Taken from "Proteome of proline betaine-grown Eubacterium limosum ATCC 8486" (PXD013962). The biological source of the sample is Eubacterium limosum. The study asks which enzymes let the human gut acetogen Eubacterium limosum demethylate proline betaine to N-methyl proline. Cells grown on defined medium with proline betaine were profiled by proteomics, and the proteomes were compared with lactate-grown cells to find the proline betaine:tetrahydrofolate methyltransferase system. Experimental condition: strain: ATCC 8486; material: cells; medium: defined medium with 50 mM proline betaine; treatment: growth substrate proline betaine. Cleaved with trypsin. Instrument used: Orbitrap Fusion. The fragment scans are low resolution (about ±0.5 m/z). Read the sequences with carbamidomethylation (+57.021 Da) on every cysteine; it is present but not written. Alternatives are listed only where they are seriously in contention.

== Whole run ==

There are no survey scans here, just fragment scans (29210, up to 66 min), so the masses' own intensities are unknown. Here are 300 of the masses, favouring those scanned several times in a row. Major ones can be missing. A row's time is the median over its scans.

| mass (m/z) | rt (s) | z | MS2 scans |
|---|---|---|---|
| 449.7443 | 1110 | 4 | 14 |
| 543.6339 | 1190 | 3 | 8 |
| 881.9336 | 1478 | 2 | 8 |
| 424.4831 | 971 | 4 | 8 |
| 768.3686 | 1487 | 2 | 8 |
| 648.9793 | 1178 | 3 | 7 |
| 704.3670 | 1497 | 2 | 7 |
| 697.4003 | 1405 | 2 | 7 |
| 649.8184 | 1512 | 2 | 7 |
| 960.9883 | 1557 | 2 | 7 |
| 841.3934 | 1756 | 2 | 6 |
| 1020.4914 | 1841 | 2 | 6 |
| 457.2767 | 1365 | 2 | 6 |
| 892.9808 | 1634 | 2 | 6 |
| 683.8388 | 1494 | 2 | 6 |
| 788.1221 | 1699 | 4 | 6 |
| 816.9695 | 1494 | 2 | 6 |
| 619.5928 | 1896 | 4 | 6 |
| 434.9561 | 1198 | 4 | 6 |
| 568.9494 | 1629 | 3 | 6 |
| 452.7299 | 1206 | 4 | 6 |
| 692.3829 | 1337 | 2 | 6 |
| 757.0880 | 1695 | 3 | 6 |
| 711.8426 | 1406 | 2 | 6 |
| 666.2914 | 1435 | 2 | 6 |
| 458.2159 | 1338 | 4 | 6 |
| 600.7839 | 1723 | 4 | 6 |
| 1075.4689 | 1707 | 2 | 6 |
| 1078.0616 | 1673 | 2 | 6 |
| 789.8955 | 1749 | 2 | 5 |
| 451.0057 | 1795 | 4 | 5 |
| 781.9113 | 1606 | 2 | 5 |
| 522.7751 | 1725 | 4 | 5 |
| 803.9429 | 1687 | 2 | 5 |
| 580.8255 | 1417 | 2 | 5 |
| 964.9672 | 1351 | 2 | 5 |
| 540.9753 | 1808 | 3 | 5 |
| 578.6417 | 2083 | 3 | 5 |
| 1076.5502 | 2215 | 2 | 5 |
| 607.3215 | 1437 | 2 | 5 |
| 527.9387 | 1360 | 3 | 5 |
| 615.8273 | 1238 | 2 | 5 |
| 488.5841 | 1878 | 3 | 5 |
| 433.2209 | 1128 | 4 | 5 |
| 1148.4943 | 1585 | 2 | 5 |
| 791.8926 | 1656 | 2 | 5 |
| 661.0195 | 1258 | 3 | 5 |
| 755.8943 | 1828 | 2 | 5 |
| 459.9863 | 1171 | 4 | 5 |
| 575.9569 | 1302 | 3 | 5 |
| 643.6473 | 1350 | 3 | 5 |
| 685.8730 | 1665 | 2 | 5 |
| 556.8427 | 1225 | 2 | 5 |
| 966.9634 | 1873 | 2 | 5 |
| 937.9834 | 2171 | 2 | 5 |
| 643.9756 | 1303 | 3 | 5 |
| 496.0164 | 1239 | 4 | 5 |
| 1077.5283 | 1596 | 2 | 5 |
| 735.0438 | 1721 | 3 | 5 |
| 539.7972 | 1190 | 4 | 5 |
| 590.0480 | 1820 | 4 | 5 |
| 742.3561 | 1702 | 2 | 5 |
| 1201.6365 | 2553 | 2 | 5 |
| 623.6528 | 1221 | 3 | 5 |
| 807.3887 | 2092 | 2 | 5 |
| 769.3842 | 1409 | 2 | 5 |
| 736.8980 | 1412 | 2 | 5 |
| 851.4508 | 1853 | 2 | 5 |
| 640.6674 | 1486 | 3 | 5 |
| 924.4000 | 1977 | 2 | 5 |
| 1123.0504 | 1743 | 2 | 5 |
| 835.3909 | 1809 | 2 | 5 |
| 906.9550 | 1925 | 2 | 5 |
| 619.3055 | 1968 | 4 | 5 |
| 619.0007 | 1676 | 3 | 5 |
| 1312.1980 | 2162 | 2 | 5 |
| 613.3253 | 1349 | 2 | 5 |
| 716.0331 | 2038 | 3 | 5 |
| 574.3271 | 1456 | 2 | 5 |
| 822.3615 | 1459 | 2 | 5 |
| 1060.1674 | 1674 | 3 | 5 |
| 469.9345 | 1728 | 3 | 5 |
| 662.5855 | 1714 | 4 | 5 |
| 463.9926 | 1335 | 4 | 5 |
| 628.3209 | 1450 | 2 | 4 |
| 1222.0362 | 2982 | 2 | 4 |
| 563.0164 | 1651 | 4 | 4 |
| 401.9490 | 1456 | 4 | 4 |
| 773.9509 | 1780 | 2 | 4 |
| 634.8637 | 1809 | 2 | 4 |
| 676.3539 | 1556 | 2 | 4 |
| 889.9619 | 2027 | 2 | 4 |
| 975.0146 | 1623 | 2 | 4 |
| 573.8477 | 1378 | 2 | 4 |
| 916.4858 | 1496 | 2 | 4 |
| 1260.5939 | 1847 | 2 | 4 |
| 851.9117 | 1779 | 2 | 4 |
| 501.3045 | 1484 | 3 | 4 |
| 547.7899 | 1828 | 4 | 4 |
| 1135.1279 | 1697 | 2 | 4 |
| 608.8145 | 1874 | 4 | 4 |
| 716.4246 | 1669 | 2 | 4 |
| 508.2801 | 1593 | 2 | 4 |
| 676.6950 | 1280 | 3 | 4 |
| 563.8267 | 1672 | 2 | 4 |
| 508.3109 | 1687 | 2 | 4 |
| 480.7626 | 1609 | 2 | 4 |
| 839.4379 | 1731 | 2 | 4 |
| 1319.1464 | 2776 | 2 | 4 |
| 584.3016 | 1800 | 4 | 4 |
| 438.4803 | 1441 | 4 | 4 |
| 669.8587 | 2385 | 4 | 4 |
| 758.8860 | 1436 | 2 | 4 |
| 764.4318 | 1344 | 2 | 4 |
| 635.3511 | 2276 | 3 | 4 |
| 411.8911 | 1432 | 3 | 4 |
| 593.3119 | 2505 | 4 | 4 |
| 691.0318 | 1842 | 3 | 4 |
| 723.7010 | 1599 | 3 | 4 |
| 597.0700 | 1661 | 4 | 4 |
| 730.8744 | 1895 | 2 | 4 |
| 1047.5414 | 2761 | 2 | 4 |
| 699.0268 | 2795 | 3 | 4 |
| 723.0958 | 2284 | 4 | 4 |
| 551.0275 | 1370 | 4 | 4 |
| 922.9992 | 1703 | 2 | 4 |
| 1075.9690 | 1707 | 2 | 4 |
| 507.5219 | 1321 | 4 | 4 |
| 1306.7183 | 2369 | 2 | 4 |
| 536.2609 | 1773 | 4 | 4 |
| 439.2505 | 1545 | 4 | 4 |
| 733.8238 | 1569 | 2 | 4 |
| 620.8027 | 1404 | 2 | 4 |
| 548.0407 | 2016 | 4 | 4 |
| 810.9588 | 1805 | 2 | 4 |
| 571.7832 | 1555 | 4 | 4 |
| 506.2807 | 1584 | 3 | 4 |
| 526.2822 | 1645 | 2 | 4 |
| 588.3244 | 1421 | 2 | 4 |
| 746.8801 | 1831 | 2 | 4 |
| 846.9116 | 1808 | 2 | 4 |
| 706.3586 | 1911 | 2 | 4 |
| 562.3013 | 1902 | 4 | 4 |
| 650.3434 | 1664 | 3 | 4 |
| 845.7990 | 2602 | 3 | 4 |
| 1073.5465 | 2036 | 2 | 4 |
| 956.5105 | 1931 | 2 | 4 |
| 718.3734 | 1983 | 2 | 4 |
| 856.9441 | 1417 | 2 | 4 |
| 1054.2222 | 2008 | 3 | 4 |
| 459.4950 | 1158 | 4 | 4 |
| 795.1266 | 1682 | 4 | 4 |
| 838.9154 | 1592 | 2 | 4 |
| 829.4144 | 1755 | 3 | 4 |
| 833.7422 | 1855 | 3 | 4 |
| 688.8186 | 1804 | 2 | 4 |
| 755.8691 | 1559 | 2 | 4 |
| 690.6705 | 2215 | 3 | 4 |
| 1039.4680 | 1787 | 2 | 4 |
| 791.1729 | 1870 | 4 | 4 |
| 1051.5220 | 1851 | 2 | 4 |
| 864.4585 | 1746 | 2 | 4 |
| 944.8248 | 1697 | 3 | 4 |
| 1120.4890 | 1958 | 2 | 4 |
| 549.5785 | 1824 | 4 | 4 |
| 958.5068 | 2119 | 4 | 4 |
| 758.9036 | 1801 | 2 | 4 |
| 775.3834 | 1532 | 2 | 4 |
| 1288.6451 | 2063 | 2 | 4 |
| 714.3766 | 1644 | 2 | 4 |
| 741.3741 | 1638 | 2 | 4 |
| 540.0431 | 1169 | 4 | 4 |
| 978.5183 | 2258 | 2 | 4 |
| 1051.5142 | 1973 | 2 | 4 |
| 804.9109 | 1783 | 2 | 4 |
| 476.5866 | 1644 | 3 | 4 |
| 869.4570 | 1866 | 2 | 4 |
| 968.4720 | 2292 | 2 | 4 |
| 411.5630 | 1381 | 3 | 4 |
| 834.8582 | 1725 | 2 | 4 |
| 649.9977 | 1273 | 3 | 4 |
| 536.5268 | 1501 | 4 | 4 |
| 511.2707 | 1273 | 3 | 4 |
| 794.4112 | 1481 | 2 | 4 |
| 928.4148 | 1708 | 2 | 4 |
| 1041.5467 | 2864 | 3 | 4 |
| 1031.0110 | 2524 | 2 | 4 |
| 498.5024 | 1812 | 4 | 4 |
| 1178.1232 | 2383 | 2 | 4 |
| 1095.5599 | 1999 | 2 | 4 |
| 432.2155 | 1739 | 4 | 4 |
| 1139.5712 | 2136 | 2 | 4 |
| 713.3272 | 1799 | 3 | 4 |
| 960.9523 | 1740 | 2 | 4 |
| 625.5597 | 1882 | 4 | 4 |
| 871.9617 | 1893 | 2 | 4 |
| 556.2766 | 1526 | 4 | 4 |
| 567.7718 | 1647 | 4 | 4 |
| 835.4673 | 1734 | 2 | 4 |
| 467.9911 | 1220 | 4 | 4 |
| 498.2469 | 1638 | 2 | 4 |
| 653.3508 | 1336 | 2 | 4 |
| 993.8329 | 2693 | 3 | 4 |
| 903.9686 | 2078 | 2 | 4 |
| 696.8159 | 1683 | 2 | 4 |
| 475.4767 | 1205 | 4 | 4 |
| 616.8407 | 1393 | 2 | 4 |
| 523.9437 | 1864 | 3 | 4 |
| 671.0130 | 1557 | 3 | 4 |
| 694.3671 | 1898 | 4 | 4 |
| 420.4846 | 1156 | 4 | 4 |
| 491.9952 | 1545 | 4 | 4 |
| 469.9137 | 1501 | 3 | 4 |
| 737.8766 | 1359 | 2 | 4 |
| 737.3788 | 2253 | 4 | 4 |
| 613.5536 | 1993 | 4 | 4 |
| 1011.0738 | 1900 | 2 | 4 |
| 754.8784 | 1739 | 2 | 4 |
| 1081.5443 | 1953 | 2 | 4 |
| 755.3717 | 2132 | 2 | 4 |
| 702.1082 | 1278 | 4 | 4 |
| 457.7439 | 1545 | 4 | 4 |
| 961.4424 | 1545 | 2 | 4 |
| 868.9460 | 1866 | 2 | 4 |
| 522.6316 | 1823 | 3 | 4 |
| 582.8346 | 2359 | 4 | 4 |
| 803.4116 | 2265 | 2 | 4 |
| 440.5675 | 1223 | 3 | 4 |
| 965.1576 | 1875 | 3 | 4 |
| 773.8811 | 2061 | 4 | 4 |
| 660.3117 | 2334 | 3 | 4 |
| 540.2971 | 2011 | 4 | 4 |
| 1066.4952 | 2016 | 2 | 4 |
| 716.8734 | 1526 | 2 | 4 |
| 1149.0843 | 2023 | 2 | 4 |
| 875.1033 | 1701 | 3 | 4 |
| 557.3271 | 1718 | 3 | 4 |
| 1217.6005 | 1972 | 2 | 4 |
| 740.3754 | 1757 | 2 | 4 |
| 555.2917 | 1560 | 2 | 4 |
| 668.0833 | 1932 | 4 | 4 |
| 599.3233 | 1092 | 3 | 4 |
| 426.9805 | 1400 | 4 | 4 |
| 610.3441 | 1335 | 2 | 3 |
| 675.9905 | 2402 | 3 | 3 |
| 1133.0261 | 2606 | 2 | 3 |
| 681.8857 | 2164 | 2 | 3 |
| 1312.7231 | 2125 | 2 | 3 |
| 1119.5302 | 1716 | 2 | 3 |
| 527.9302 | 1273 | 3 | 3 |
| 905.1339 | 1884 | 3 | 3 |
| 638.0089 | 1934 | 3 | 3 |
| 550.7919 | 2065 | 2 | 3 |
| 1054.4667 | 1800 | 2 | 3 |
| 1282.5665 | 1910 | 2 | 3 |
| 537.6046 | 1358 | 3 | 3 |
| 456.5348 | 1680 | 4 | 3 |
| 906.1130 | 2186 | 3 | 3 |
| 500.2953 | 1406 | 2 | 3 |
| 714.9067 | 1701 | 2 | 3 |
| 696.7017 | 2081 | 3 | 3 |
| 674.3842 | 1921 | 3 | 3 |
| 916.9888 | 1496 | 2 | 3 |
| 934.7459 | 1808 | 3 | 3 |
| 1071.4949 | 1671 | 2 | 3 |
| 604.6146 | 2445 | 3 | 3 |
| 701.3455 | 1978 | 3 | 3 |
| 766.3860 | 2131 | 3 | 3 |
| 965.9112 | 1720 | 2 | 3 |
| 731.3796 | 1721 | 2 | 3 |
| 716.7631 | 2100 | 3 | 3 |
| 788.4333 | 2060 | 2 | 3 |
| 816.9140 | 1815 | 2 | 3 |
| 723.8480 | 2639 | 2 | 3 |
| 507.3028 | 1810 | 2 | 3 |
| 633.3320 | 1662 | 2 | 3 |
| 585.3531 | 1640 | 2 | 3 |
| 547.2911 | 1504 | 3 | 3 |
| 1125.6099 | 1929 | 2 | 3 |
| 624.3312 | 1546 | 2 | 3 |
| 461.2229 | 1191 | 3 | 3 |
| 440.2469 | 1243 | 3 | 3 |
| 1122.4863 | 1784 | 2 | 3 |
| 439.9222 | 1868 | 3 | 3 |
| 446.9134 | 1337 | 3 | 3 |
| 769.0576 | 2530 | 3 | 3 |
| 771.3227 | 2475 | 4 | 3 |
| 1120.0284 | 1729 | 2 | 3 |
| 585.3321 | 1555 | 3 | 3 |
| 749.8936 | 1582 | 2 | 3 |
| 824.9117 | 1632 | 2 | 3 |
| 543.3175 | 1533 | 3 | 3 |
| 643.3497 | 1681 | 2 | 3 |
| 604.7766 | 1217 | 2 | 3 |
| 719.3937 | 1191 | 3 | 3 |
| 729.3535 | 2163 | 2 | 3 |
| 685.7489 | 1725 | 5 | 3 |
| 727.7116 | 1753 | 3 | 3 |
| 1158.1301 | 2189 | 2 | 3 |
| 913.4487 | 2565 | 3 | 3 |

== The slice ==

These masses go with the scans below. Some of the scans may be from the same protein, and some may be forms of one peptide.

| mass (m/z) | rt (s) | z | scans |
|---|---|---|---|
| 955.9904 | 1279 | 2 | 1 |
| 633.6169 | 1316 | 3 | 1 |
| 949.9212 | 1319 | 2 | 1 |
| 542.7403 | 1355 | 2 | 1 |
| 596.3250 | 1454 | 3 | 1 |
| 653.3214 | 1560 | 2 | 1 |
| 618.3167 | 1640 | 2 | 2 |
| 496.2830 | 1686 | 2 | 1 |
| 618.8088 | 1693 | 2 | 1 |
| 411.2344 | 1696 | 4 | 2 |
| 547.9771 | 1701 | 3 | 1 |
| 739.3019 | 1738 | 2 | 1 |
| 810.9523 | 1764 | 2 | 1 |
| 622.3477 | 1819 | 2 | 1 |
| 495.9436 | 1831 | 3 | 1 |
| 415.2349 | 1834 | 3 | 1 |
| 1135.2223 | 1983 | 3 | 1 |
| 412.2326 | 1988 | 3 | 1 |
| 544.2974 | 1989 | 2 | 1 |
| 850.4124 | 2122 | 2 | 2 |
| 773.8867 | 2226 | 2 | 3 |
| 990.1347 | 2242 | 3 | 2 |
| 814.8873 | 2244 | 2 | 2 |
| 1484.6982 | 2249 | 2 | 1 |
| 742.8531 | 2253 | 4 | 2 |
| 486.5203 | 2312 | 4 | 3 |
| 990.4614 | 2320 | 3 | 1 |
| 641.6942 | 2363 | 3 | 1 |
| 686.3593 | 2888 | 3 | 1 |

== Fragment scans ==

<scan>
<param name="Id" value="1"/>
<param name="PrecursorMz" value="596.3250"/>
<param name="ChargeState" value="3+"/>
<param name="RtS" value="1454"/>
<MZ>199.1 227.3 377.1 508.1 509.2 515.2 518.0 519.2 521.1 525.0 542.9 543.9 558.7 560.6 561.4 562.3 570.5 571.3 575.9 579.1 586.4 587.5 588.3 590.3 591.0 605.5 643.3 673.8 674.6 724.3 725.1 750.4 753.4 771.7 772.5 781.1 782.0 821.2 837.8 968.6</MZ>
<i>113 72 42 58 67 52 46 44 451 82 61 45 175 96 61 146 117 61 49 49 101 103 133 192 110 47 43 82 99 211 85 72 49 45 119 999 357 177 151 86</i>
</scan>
Call: ILLTHGHFDHIGGLEK
Conf.: 99%
Source protein: MBL fold metallo-hydrolase (B2M23_08830, A0AAC9QXJ6)
Peaks accounted for:
  753.4 y7
  377.1 y7++
  605.5 y11++
  673.8 y12++
  724.3 y13++
  781.1 y14++
  521.1 y14+++
  837.8 y15++
  558.7 y15+++
  227.3 b2
  772.5 b7
  518.0 b9++
  586.4 b10++
  821.2 b15++
  199.1 a2

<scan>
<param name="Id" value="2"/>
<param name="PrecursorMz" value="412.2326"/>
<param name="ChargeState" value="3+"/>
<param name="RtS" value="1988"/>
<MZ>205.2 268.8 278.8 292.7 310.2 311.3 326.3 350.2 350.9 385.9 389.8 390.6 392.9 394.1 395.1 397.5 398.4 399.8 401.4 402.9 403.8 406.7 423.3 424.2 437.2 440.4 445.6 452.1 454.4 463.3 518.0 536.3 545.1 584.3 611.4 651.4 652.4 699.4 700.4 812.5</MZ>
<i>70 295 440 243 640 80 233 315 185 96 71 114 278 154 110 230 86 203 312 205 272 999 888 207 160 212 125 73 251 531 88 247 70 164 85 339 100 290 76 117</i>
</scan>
Call: IHSVFDLLYK
Conf.: 99%
Source protein: Superfamily I DNA and/or RNA helicase (B2M23_01590, A0AAC9QRE0)
Peaks accounted for:
  310.2 y2
  423.3 y3
  536.3 y4
  268.8 y4++
  651.4 y5
  326.3 y5++
  399.8 y6++
  437.2 b4
  584.3 b5
  292.7 b5++
  699.4 b6
  350.2 b6++
  812.5 b7
  463.3 b8++
  545.1 b9++
  440.4 y7-H2O++
  454.4 b8-H2O++
  424.2 y3 13C
  652.4 y5 13C
  700.4 b6 13C

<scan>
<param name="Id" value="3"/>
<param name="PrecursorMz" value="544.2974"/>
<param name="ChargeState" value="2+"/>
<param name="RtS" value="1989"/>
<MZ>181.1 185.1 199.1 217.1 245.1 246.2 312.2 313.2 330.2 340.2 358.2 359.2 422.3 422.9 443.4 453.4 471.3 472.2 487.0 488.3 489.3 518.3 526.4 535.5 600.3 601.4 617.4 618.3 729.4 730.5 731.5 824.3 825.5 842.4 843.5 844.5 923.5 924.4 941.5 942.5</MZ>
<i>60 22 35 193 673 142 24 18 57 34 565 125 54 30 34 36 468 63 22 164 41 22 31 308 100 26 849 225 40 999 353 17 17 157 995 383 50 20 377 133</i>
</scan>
Call: DELLEELVK
Conf.: 99%
Source protein: UPF0297 protein B2M23_07730 (B2M23_07730, A0A0U3E6S1)
Peaks accounted for:
  246.2 y2
  488.3 y4
  617.4 y5
  730.5 y6
  843.5 y7
  422.3 y7++
  487.0 y8++
  245.1 b2
  358.2 b3
  471.3 b4
  600.3 b5
  729.4 b6
  842.4 b7
  941.5 b8
  825.5 y7-H2O
  340.2 b3-H2O
  453.4 b4-H2O
  923.5 b8-H2O
  217.1 a2
  330.2 a3
  443.4 a4
  535.5 prec-H2O++
  472.2 b4 13C
  489.3 y4 13C
  601.4 b5 13C
  618.3 y5 13C
  731.5 y6 13C
  844.5 y7 13C
  924.4 b8-H2O 13C
  942.5 b8 13C

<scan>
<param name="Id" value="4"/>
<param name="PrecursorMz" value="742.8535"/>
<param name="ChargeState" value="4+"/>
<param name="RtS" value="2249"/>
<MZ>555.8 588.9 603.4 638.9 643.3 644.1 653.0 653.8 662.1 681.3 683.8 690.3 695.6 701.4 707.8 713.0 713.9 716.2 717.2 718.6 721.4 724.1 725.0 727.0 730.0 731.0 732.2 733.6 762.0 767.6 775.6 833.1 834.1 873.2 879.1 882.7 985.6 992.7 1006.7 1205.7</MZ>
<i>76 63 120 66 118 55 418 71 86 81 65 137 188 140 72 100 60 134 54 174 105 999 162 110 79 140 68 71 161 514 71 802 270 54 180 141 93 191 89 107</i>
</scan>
Call: GYNPVNQIVGYVMSGDPTYITSHNDAR
Conf.: 90%
Source protein: UPF0297 protein B2M23_07730 (B2M23_07730, A0A0U3E6S1)
Peaks accounted for:
  724.1 y13++
  767.6 y14++
  833.1 y15++
  555.8 y15+++
  882.7 y16++
  588.9 y16+++
  643.3 y17+++
  992.7 y18++
  662.1 y18+++
  775.6 y21+++
  879.1 y24+++
  985.6 b9
  1205.7 b11
  653.0 b12++
  718.6 b13++
  762.0 b14++
  681.3 y6-H2O

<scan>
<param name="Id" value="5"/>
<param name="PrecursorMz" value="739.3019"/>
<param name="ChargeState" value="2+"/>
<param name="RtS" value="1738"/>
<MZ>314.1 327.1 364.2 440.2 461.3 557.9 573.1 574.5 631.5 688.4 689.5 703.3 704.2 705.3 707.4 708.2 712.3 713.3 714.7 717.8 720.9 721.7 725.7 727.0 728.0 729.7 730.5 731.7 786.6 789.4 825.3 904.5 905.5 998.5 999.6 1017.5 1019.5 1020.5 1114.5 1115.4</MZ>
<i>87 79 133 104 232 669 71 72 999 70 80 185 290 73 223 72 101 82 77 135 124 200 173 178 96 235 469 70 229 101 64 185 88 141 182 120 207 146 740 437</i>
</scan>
Call: TDFPGGSYEDMMK
Conf.: 90%
Source protein: MBL fold metallo-hydrolase (B2M23_08830, A0AAC9QXJ6)
Peaks accounted for:
  1017.5 y9
  1114.5 y10
  557.9 y10++
  631.5 y11++
  364.2 b3
  461.3 b4
  825.3 b8
  730.5 prec-H2O++
  1115.4 y10 13C

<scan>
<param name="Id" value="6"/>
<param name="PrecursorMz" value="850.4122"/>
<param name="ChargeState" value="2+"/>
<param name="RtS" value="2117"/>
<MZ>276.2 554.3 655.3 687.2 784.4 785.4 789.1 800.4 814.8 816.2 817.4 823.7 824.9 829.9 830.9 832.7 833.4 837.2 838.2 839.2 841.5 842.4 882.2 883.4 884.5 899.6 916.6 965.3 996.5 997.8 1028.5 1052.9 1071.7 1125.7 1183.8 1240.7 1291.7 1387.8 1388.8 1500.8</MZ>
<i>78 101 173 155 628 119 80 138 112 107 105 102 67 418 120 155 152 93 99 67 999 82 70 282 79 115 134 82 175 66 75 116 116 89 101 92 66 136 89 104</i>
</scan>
Call: QAIFDELVETYDTR
Conf.: 99%
Source protein: Helix-turn-helix domain containing protein (PTZ04_09240, A0ABT5UPU4)
Peaks accounted for:
  276.2 y2
  554.3 y4
  655.3 y5
  784.4 y6
  883.4 y7
  996.5 y8
  1125.7 y9
  1240.7 y10
  1387.8 y11
  1500.8 y12
  916.6 b8
  687.2 b6-NH3
  800.4 b7-NH3
  899.6 b8-NH3
  1028.5 b9-NH3
  1291.7 b11-H2O
  841.5 prec-H2O++
  785.4 y6 13C
  884.5 y7 13C
  1388.8 y11 13C

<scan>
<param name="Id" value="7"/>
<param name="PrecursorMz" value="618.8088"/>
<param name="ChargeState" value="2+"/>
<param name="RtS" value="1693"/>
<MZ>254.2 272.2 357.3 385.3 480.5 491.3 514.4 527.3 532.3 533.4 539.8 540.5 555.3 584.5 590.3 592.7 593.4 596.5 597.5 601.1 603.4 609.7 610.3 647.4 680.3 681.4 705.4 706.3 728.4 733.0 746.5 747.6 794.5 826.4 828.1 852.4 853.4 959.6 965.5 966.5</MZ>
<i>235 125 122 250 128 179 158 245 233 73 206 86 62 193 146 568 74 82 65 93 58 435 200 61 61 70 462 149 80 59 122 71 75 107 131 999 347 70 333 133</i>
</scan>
Call: GTILFDVN(+0.98)NDK
Conf.: 55%
Lower-ranked matches: GTILFDVNN(+0.98)DK (40%)
Too few site-determining ions to place the modification firmly.
Source protein: UPF0297 protein B2M23_07730 (B2M23_07730, A0A0U3E6S1)
Fragments explained for the first candidate:
  491.3 y4
  590.3 y5
  705.4 y6
  852.4 y7
  965.5 y8
  539.8 y9++
  272.2 b3
  385.3 b4
  532.3 b5
  647.4 b6
  746.5 b7
  254.2 b3-H2O
  514.4 b5-H2O
  728.4 b7-H2O
  357.3 a4
  609.7 prec-H2O++
  533.4 b5 13C
  706.3 y6 13C
  747.6 b7 13C
  853.4 y7 13C
  966.5 y8 13C

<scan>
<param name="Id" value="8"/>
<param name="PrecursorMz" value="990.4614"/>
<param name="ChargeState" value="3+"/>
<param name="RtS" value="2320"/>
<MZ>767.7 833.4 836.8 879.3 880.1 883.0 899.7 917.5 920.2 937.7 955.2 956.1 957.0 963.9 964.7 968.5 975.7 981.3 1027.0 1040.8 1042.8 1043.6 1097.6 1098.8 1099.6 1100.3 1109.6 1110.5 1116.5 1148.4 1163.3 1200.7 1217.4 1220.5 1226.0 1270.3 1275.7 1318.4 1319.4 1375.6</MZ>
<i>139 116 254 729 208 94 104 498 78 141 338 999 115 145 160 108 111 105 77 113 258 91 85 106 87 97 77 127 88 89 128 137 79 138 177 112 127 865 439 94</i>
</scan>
Against scan 4, the neutral mass is about 0.98 Da heavier. Recurring here: that scan's y15++, y16++ and y24+++.
Call: GYNPVNQIVGYVMSGDPTYITSHN(+0.98)DAR
Conf.: 75%
Source protein: UPF0297 protein B2M23_07730 (B2M23_07730, A0A0U3E6S1), if the peptide is right
Peaks accounted for:
  1275.7 y11
  833.4 y15++
  883.0 y16++
  964.7 y17++
  1163.3 y21++
  1220.5 y22++
  1318.4 y24++
  879.3 y24+++
  1375.6 y25++
  917.5 y25+++
  968.5 b9-NH3
  1042.8 y19++ or b10

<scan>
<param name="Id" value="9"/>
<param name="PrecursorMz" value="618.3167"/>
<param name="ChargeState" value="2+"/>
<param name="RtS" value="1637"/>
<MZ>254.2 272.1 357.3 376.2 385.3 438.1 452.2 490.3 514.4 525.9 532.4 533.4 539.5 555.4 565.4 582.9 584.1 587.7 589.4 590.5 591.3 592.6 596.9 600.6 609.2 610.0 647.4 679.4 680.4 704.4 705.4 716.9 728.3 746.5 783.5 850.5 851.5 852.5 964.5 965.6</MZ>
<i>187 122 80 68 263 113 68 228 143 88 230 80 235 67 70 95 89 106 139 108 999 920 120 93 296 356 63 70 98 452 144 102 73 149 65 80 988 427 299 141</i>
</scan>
Call: GTILFDVNNDK
Conf.: 99%
Source protein: UPF0297 protein B2M23_07730 (B2M23_07730, A0A0U3E6S1)
Peaks accounted for:
  376.2 y3
  490.3 y4
  589.4 y5
  704.4 y6
  851.5 y7
  964.5 y8
  539.5 y9++
  272.1 b3
  385.3 b4
  532.4 b5
  647.4 b6
  746.5 b7
  254.2 b3-H2O
  514.4 b5-H2O
  728.3 b7-H2O
  357.3 a4
  609.2 prec-H2O++
  533.4 b5 13C
  705.4 y6 13C
  852.5 y7 13C
  965.6 y8 13C

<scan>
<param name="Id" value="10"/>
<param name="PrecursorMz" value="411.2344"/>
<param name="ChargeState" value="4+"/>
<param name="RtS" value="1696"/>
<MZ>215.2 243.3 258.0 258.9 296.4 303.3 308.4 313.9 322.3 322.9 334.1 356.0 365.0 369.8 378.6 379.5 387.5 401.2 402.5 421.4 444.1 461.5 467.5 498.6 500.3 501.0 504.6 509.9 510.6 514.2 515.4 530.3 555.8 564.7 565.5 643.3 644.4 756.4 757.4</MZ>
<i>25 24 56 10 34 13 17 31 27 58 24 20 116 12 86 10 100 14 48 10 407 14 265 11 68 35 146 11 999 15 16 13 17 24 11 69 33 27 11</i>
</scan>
Call: IERDELLEELVKR
Conf.: 99%
Source protein: UPF0297 protein B2M23_07730 (B2M23_07730, A0A0U3E6S1)
Peaks accounted for:
  402.5 y3
  387.5 y6++
  444.1 y7++
  296.4 y7+++
  334.1 y8+++
  467.5 y11+++
  510.6 y12+++
  243.3 b2
  643.3 b5
  322.3 b5++
  504.6 y12-H2O+++
  215.2 a2
  378.6 b6++ or y6-H2O++

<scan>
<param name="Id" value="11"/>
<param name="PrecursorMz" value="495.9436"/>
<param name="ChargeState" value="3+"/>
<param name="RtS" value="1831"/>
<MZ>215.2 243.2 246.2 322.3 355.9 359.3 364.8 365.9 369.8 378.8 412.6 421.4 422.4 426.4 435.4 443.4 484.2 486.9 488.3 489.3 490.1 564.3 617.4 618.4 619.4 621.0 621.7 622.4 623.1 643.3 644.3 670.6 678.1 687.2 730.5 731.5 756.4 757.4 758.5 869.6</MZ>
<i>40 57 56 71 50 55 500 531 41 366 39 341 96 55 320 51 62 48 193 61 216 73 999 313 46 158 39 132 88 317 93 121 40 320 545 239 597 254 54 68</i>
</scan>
Against scan 10, the neutral mass is about 156.10 Da lighter. Shared peaks include scan 10's b2, b5 and b5++. Shifted by that mass, divided by the ion's charge: that scan's y3 to 246.2 (y2 here), y7++ to 365.9 (y6++ here).
Call: IERDELLEELVK
Conf.: 99%
Source protein: UPF0297 protein B2M23_07730 (B2M23_07730, A0A0U3E6S1)
Peaks accounted for:
  246.2 y2
  359.3 y3
  488.3 y4
  617.4 y5
  730.5 y6
  365.9 y6++
  486.9 y8++
  622.4 y10++
  687.2 y11++
  243.2 b2
  643.3 b5
  322.3 b5++
  756.4 b6
  378.8 b6++
  869.6 b7
  435.4 b7++
  564.3 b9++
  621.0 b10++
  670.6 b11++
  369.8 b6-H2O++
  426.4 b7-H2O++
  215.2 a2
  490.1 prec-H2O+++
  489.3 y4 13C
  618.4 y5 13C
  644.3 b5 13C
  731.5 y6 13C
  757.4 b6 13C

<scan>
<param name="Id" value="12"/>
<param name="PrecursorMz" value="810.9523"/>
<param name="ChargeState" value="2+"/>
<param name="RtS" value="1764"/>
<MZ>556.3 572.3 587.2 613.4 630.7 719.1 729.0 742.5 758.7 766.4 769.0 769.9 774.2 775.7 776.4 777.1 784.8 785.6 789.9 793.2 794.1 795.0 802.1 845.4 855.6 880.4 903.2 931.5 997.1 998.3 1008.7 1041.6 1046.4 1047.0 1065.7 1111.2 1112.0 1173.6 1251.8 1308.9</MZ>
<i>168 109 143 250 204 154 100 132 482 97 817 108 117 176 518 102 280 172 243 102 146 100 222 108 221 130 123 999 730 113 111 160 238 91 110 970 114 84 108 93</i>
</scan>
Call: ALQGPISVIEGPPGTGK
Conf.: 99%
Source protein: Superfamily I DNA and/or RNA helicase (B2M23_01590, A0AAC9QRE0)
Peaks accounted for:
  556.3 y6
  613.4 y7
  742.5 y8
  855.6 y9
  1041.6 y11
  1251.8 y13
  1308.9 y14
  719.1 y15++
  775.7 y16++
  1008.7 b10
  1065.7 b11
  802.1 prec-H2O++

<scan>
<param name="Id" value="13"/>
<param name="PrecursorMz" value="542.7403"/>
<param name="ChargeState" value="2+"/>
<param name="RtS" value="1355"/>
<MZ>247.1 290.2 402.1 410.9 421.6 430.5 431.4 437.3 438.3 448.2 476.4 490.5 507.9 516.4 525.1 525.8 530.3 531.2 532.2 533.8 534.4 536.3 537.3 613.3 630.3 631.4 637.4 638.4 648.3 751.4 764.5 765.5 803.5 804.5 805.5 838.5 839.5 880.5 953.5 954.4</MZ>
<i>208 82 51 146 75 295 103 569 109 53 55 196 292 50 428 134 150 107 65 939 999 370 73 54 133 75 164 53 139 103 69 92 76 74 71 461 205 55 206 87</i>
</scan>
Call: MDSNTVFDR
Conf.: 99%
Source protein: UPF0297 protein B2M23_07730 (B2M23_07730, A0A0U3E6S1)
Peaks accounted for:
  290.2 y2
  437.3 y3
  536.3 y4
  637.4 y5
  751.4 y6
  838.5 y7
  953.5 y8
  247.1 b2
  448.2 b4
  648.3 b6
  410.9 y7-H2O++
  630.3 b6-H2O
  533.8 prec-H2O++
  438.3 y3 13C
  537.3 y4 13C
  638.4 y5 13C
  839.5 y7 13C
  954.4 y8 13C

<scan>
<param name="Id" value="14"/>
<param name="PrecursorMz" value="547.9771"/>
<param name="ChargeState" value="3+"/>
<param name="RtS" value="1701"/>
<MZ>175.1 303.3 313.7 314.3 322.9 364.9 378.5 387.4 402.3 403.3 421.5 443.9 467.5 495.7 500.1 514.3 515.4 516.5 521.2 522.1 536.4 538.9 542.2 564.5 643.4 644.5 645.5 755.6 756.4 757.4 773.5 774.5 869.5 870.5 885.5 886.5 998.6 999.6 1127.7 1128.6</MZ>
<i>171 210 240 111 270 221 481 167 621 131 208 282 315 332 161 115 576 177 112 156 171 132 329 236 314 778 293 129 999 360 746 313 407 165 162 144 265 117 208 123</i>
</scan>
Same neutral mass as scan 10, at another charge and at about the same time. The peaks in common include scan 10's b5, y3, y6++, y7++ and y11+++.
Call: IERDELLEELVKR
Conf.: 99%
Source protein: UPF0297 protein B2M23_07730 (B2M23_07730, A0A0U3E6S1)
Peaks accounted for:
  175.1 y1
  303.3 y2
  402.3 y3
  515.4 y4
  644.5 y5
  322.9 y5++
  773.5 y6
  387.4 y6++
  443.9 y7++
  467.5 y11+++
  514.3 b4
  643.4 b5
  756.4 b6
  869.5 b7
  998.6 b8
  1127.7 b9
  564.5 b9++
  378.5 b6++ or y6-H2O++
  500.1 b8++ or y8++
  542.2 prec-H2O+++
  403.3 y3 13C
  516.5 y4 13C
  645.5 y5 13C
  757.4 b6 13C
  774.5 y6 13C
  870.5 b7 13C

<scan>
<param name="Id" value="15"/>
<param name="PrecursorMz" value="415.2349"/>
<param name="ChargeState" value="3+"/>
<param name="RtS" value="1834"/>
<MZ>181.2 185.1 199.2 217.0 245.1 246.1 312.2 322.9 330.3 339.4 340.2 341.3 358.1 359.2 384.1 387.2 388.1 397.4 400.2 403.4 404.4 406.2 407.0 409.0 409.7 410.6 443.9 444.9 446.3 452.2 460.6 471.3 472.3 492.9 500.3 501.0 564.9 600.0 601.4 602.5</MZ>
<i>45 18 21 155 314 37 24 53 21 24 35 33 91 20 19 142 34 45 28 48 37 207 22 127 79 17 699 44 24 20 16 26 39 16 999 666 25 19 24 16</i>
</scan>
Against scan 3, the neutral mass is about 156.10 Da heavier. Recurring here: that scan's b2 and b3. Moved by the same mass, divided by the ion's charge: that scan's y7++ to 500.3 (y8++ here), y8++ to 564.9 (y9++ here).
Call: DELLEELVKR
Conf.: 99%
Source protein: UPF0297 protein B2M23_07730 (B2M23_07730, A0A0U3E6S1)
Peaks accounted for:
  322.9 y5++
  387.2 y6++
  443.9 y7++
  500.3 y8++
  564.9 y9++
  245.1 b2
  358.1 b3
  340.2 b3-H2O
  217.0 a2
  359.2 b3 13C

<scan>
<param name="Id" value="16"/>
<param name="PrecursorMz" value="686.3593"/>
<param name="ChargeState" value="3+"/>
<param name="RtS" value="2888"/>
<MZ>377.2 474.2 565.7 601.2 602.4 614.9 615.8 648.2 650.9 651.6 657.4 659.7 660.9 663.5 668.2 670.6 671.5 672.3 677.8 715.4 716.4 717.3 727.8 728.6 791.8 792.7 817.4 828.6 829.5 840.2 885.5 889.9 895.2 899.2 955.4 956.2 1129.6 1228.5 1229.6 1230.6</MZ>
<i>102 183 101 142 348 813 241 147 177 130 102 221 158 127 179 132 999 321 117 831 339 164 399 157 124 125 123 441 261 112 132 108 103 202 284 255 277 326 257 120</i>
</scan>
Call: VGDSPAEDLMNVIIQDVLK via the M+1 peak
Conf.: 90%
Source protein: Superfamily I DNA and/or RNA helicase (B2M23_01590, A0AAC9QRE0)
Peaks accounted for:
  474.2 y4
  602.4 y5
  715.4 y6
  828.6 y7
  1129.6 b11
  565.7 b11++
  1228.5 b12
  614.9 b12++
  671.5 b13++
  727.8 b14++
  899.2 b17++
  955.4 b18++
  716.4 y6 13C
  829.5 y7 13C
  1229.6 b12 13C

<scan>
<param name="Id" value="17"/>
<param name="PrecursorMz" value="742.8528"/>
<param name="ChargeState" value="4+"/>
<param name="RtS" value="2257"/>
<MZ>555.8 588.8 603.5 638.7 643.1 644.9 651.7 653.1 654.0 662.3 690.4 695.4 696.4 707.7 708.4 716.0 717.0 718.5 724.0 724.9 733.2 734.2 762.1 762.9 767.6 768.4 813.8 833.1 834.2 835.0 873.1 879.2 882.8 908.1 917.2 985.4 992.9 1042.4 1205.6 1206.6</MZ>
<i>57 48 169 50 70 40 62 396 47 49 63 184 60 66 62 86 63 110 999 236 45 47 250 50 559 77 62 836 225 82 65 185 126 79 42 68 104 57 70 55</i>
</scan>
Same precursor as scan 4 and at about the same time. Recurring here: that scan's b12++, b13++, b14++, y13++, y14++, y15++, y16++ and y18++.
Call: GYNPVNQIVGYVMSGDPTYITSHNDAR
Conf.: 90%
Source protein: UPF0297 protein B2M23_07730 (B2M23_07730, A0A0U3E6S1)
Peaks accounted for:
  724.0 y13++
  767.6 y14++
  833.1 y15++
  882.8 y16++
  992.9 y18++
  985.4 b9
  1205.6 b11
  603.5 b11++
  653.1 b12++
  718.5 b13++
  762.1 b14++
  695.4 y12++ or y19+++
  1206.6 b11 13C

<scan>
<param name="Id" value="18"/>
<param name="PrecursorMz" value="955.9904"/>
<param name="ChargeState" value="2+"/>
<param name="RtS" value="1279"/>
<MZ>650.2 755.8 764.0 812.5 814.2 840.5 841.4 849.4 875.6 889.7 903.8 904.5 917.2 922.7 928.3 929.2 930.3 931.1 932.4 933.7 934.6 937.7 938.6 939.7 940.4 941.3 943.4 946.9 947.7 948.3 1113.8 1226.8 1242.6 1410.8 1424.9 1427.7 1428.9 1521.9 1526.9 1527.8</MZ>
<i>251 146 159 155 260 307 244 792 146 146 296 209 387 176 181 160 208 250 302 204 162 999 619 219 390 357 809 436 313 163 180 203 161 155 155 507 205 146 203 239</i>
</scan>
Call: NVAVVSNNNSATHNVLEK via the M+1 peak
Conf.: 90%
Source protein: Superfamily I DNA and/or RNA helicase (B2M23_01590, A0AAC9QRE0)
Peaks accounted for:
  840.5 y7
  1226.8 y11
  1427.7 y13
  1526.9 y14
  764.0 y14++
  849.4 y16++
  1521.9 b15
  889.7 y17-H2O++
  946.9 prec-H2O++
  1527.8 y14 13C

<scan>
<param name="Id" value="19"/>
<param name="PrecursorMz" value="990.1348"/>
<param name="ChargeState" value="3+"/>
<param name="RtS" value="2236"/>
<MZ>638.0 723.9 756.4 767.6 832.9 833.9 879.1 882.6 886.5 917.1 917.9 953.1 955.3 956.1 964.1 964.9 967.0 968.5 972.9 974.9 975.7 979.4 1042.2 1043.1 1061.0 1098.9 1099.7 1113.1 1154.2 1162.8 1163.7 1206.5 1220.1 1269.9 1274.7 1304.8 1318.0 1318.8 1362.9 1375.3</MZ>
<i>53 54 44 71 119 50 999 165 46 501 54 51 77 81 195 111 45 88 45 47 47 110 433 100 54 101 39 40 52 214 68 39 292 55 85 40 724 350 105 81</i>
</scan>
Same neutral mass as scan 17, in a different charge state and at about the same time. Recurring here: that scan's y13++, y14++, y15++ and y16++.
Call: GYNPVNQIVGYVMSGDPTYITSHNDAR
Conf.: 90%
Source protein: UPF0297 protein B2M23_07730 (B2M23_07730, A0A0U3E6S1)
Peaks accounted for:
  1274.7 y11
  638.0 y11++
  723.9 y13++
  767.6 y14++
  832.9 y15++
  882.6 y16++
  964.1 y17++
  1042.2 y19++
  1098.9 y20++
  1162.8 y21++
  1220.1 y22++
  1318.0 y24++
  879.1 y24+++
  917.1 y25+++
  886.5 b8
  756.4 b7-NH3
  968.5 b9-NH3

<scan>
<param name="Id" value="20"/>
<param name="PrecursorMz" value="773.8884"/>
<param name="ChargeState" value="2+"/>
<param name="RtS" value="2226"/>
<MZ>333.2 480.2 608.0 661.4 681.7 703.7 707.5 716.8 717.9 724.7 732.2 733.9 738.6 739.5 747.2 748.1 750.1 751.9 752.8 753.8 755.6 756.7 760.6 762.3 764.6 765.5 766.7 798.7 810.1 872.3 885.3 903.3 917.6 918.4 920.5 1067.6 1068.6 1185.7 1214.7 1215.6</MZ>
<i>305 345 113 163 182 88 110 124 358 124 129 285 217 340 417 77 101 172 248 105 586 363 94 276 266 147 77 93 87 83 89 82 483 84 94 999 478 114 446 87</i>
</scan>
Call: NAFFPFSFNISQK
Conf.: 99%
Source protein: Superfamily I DNA and/or RNA helicase (B2M23_01590, A0AAC9QRE0)
Peaks accounted for:
  1067.6 y9
  1214.7 y10
  608.0 y10++
  681.7 y11++
  333.2 b3
  480.2 b4
  1185.7 b10
  1068.6 y9 13C
  1215.6 y10 13C

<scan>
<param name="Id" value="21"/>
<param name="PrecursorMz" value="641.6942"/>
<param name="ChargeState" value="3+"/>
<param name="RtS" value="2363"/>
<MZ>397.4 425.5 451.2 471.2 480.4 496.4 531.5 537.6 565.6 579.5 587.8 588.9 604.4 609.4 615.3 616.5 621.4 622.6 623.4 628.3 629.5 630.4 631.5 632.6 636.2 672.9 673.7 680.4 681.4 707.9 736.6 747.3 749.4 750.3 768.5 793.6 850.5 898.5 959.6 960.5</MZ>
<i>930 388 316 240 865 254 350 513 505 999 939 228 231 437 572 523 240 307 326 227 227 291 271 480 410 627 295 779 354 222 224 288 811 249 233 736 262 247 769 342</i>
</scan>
Call: no peptide assigned

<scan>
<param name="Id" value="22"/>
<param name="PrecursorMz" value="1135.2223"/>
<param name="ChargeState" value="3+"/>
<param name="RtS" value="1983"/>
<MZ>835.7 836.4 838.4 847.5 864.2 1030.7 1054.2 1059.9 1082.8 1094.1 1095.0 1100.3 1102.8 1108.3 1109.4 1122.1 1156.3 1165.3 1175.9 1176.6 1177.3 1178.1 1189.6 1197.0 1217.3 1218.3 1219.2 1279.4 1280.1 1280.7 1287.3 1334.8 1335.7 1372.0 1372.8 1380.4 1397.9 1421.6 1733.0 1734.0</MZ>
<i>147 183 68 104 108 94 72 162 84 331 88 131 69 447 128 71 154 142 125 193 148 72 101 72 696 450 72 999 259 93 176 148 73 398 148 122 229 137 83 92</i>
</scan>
Call: NLSTM(+15.99)VGQPMNPGPADVLLHDGDEVEISPNIK
Conf.: 90%
Source protein: MBL fold metallo-hydrolase (B2M23_08830, A0AAC9QXJ6)
Peaks accounted for:
  1108.3 y21++
  1165.3 y22++
  1279.4 y24++
  1372.0 y26++
  1421.6 y27++
  847.5 b8
  1189.6 b11
  1102.8 b21++
  1156.3 y22-H2O++
  1122.1 b22-H2O++
  1059.9 y20++ or y30+++

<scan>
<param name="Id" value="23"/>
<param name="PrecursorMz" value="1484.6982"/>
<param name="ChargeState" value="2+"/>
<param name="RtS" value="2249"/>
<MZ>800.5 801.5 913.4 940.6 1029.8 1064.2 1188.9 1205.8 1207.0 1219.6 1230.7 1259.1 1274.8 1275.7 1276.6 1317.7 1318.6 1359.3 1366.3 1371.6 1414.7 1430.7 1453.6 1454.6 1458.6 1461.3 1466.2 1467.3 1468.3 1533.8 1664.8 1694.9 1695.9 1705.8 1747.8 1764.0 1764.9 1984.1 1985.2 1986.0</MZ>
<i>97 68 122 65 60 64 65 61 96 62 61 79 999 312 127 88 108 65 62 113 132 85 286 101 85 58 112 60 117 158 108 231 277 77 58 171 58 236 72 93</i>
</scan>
Same neutral mass as scan 19, at another charge and at about the same time. Recurring here: that scan's y11, y22++ and y24++.
Call: GYNPVNQIVGYVMSGDPTYITSHNDAR
Conf.: 90%
Source protein: UPF0297 protein B2M23_07730 (B2M23_07730, A0A0U3E6S1)
Peaks accounted for:
  800.5 y7
  913.4 y8
  1274.8 y11
  1533.8 y14
  1664.8 y15
  1764.0 y16
  1984.1 y18
  1219.6 y22++
  1317.7 y24++
  1205.8 b11
  1694.9 b16
  1275.7 y11 13C
  1695.9 b16 13C
  1764.9 y16 13C
  1985.2 y18 13C

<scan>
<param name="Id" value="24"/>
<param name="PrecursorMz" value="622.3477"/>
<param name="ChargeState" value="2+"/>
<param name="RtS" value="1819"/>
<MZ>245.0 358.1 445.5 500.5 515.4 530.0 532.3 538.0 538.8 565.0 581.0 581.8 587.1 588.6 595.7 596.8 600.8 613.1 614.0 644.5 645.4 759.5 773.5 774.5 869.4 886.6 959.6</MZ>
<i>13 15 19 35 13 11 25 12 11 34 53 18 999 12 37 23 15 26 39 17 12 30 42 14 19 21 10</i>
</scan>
Against scan 3, this peptide measures about 156.10 Da heavier. Shifted by that mass, divided by the ion's charge: that scan's y5 to 773.5 (y6 here), y6 to 886.6 (y7 here), y7++ to 500.5 (y8++ here), y8++ to 565.0 (y9++ here).
Call: DELLEELVKR
Conf.: 90%
Source protein: UPF0297 protein B2M23_07730 (B2M23_07730, A0A0U3E6S1)
Peaks accounted for:
  515.4 y4
  773.5 y6
  886.6 y7
  500.5 y8++
  565.0 y9++
  774.5 y6 13C

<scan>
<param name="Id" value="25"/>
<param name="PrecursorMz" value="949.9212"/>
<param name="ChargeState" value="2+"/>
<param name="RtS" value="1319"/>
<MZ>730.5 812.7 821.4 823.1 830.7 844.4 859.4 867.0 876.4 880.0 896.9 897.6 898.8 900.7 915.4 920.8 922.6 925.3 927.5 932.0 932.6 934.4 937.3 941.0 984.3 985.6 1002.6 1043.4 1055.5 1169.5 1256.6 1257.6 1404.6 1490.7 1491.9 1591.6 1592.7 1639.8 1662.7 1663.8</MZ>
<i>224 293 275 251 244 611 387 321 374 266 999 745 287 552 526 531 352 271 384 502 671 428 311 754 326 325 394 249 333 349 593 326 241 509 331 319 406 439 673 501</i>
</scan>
Call: VHATSFSNASSSGCMDIK
Conf.: 99%
Source protein: ATP:glycerol 3-phosphotransferase (glpK, A0AAC9QXP2)
Peaks accounted for:
  897.6 y8
  984.3 y9
  1055.5 y10
  1169.5 y11
  1256.6 y12
  1490.7 y14
  1591.6 y15
  1662.7 y16
  900.7 y17++
  730.5 b7
  844.4 b8
  915.4 b9
  1002.6 b10
  1639.8 b16
  823.1 y16-H2O++
  941.0 prec-H2O++
  898.8 y8 13C
  1257.6 y12 13C
  1491.9 y14 13C
  1663.8 y16 13C

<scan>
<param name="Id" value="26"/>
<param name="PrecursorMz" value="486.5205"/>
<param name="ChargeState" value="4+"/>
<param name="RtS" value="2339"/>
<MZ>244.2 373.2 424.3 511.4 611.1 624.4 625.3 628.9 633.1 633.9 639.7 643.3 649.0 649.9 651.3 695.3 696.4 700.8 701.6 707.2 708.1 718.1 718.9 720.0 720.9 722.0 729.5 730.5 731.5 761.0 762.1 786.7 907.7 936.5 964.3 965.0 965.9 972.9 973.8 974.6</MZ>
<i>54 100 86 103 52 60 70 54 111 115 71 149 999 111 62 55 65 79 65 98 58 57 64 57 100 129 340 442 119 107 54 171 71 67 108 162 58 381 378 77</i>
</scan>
Call: unidentified

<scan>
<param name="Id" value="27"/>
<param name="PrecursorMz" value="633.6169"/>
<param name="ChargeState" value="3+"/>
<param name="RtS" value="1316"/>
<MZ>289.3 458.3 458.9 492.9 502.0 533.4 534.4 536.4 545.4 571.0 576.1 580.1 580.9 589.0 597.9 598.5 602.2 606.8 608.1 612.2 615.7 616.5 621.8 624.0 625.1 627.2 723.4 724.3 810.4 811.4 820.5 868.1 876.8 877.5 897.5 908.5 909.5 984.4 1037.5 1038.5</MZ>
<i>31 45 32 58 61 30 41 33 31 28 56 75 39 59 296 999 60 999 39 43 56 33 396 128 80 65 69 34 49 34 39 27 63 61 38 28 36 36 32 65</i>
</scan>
Call: VHATSFSNASSSGCMDIK
Conf.: 90%
Source protein: ATP:glycerol 3-phosphotransferase (glpK, A0AAC9QXP2)
Peaks accounted for:
  723.4 y6
  810.4 y7
  458.3 b9++
  545.4 b11++
  820.5 b16++
  724.3 y6 13C

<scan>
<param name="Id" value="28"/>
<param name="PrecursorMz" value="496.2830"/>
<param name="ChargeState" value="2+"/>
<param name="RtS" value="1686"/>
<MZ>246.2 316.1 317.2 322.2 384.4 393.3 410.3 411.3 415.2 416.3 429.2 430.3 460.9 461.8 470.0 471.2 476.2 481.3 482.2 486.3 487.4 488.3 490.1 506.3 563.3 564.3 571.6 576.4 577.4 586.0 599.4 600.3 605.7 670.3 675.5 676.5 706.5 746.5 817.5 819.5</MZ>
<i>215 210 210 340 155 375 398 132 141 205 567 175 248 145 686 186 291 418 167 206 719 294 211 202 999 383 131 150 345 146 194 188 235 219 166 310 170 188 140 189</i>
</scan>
Call: ATLEAIAFR
Conf.: 99%
Source protein: ATP:glycerol 3-phosphotransferase (glpK, A0AAC9QXP2)
Peaks accounted for:
  322.2 y2
  393.3 y3
  506.3 y4
  577.4 y5
  706.5 y6
  819.5 y7
  410.3 y7++
  460.9 y8++
  415.2 b4
  486.3 b5
  599.4 b6
  670.3 b7
  817.5 b8
  487.4 prec-H2O++

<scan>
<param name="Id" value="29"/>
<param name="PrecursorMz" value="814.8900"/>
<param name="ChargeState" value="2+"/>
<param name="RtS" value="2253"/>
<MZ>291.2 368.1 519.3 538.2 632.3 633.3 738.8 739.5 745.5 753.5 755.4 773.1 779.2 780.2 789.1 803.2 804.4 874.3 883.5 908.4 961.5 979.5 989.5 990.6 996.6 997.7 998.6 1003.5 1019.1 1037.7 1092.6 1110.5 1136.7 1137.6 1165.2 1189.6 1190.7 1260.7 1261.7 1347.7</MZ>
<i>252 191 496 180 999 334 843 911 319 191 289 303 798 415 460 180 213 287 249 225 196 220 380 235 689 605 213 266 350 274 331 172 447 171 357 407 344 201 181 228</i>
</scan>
Call: ESEFFDELLEVSGK
Conf.: 99%
Source protein: ATP:glycerol 3-phosphotransferase (glpK, A0AAC9QXP2)
Peaks accounted for:
  291.2 y3
  519.3 y5
  632.3 y6
  745.5 y7
  989.5 y9
  1136.7 y10
  755.4 b6
  1110.5 b9
  979.5 b8-H2O
  633.3 y6 13C
  990.6 y9 13C
  1137.6 y10 13C

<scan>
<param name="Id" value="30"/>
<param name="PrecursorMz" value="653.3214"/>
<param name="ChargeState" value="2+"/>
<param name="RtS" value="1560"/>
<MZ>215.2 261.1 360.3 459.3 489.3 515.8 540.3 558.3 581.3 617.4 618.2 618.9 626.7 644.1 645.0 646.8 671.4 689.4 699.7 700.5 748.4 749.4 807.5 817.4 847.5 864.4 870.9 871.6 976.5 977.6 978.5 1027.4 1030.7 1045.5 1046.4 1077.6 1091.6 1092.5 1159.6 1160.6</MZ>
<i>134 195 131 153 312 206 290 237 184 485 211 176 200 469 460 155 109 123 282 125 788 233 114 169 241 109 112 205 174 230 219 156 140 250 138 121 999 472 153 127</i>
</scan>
Call: TIDEVMQEVNK
Conf.: 99%
Source protein: UPF0297 protein B2M23_07730 (B2M23_07730, A0A0U3E6S1)
Peaks accounted for:
  261.1 y2
  360.3 y3
  489.3 y4
  617.4 y5
  748.4 y6
  847.5 y7
  976.5 y8
  1091.6 y9
  215.2 b2
  459.3 b4
  558.3 b5
  689.4 b6
  817.4 b7
  1045.5 b9
  1159.6 b10
  540.3 b5-H2O
  671.4 b6-H2O
  1027.4 b9-H2O
  644.1 prec-H2O++
  749.4 y6 13C
  1046.4 b9 13C
  1092.5 y9 13C
  1160.6 b10 13C

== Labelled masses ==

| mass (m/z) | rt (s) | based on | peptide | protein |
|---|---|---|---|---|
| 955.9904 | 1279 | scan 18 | NVAVVSNNNSATHNVLEK via the M+1 peak | Superfamily I DNA and/or RNA helicase (A0AAC9QRE0) |
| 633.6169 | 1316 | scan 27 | VHATSFSNASSSGCMDIK | glpK |
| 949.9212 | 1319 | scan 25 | VHATSFSNASSSGCMDIK | glpK |
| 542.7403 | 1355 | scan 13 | MDSNTVFDR | UPF0297 protein B2M23_07730 (A0A0U3E6S1) |
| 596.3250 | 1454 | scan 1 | ILLTHGHFDHIGGLEK | MBL fold metallo-hydrolase (A0AAC9QXJ6) |
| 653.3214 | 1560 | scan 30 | TIDEVMQEVNK | UPF0297 protein B2M23_07730 (A0A0U3E6S1) |
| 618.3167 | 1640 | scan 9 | GTILFDVNNDK | UPF0297 protein B2M23_07730 (A0A0U3E6S1) |
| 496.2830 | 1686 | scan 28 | ATLEAIAFR | glpK |
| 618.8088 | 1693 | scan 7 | GTILFDVN(+0.98)NDK (site uncertain) | UPF0297 protein B2M23_07730 (A0A0U3E6S1) |
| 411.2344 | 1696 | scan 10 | IERDELLEELVKR | UPF0297 protein B2M23_07730 (A0A0U3E6S1) |
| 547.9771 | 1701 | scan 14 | IERDELLEELVKR | UPF0297 protein B2M23_07730 (A0A0U3E6S1) |
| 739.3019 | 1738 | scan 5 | TDFPGGSYEDMMK | MBL fold metallo-hydrolase (A0AAC9QXJ6) |
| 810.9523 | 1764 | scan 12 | ALQGPISVIEGPPGTGK | Superfamily I DNA and/or RNA helicase (A0AAC9QRE0) |
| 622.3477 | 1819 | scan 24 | DELLEELVKR | UPF0297 protein B2M23_07730 (A0A0U3E6S1) |
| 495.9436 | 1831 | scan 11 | IERDELLEELVK | UPF0297 protein B2M23_07730 (A0A0U3E6S1) |
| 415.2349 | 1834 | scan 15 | DELLEELVKR | UPF0297 protein B2M23_07730 (A0A0U3E6S1) |
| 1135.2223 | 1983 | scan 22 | NLSTM(+15.99)VGQPMNPGPADVLLHDGDEVEISPNIK | MBL fold metallo-hydrolase (A0AAC9QXJ6) |
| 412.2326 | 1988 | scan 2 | IHSVFDLLYK | Superfamily I DNA and/or RNA helicase (A0AAC9QRE0) |
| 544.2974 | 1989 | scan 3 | DELLEELVK | UPF0297 protein B2M23_07730 (A0A0U3E6S1) |
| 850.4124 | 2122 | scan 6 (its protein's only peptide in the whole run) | QAIFDELVETYDTR | Helix-turn-helix domain containing protein (A0ABT5UPU4) (rests on one peptide) |
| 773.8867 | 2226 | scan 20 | NAFFPFSFNISQK | Superfamily I DNA and/or RNA helicase (A0AAC9QRE0) |
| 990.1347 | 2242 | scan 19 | GYNPVNQIVGYVMSGDPTYITSHNDAR | UPF0297 protein B2M23_07730 (A0A0U3E6S1) |
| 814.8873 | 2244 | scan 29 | ESEFFDELLEVSGK | glpK |
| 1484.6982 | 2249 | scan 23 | GYNPVNQIVGYVMSGDPTYITSHNDAR | UPF0297 protein B2M23_07730 (A0A0U3E6S1) |
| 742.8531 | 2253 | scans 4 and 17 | GYNPVNQIVGYVMSGDPTYITSHNDAR | UPF0297 protein B2M23_07730 (A0A0U3E6S1) |
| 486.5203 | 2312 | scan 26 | unassigned | - |
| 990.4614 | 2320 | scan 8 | GYNPVNQIVGYVMSGDPTYITSHN(+0.98)DAR (uncertain) | UPF0297 protein B2M23_07730 (A0A0U3E6S1), if the peptide is right |
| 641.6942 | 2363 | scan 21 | unassigned | - |
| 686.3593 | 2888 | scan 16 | VGDSPAEDLMNVIIQDVLK via the M+1 peak | Superfamily I DNA and/or RNA helicase (A0AAC9QRE0) |

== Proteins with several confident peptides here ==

- Scans 1, 5 and 22: 3 peptides of MBL fold metallo-hydrolase (B2M23_08830, A0AAC9QXJ6). These scans cover residues 52-67, 92-123 and 159-171 of its 208 residues.
- Scans 2, 12, 16, 18 and 20: 5 peptides of Superfamily I DNA and/or RNA helicase (B2M23_01590, A0AAC9QRE0). These scans cover residues 178-190, 196-212, 229-246, 761-770 and 786-804 of its 919 residues.
- Scans 3, 4, 7, 9, 10, 11, 13, 14, 15, 17, 19, 23, 24 and 30: 8 peptides of UPF0297 protein B2M23_07730 (B2M23_07730, A0A0U3E6S1). These scans cover residues 1-20, 23-33, 39-65 and 71-83 of its 90 residues. Scan 8 may belong here too.
- Scans 25, 27, 28 and 29: 3 peptides of ATP:glycerol 3-phosphotransferase (glpK, A0AAC9QXP2). These scans cover residues 116-129, 177-194 and 375-383 of its 493 residues.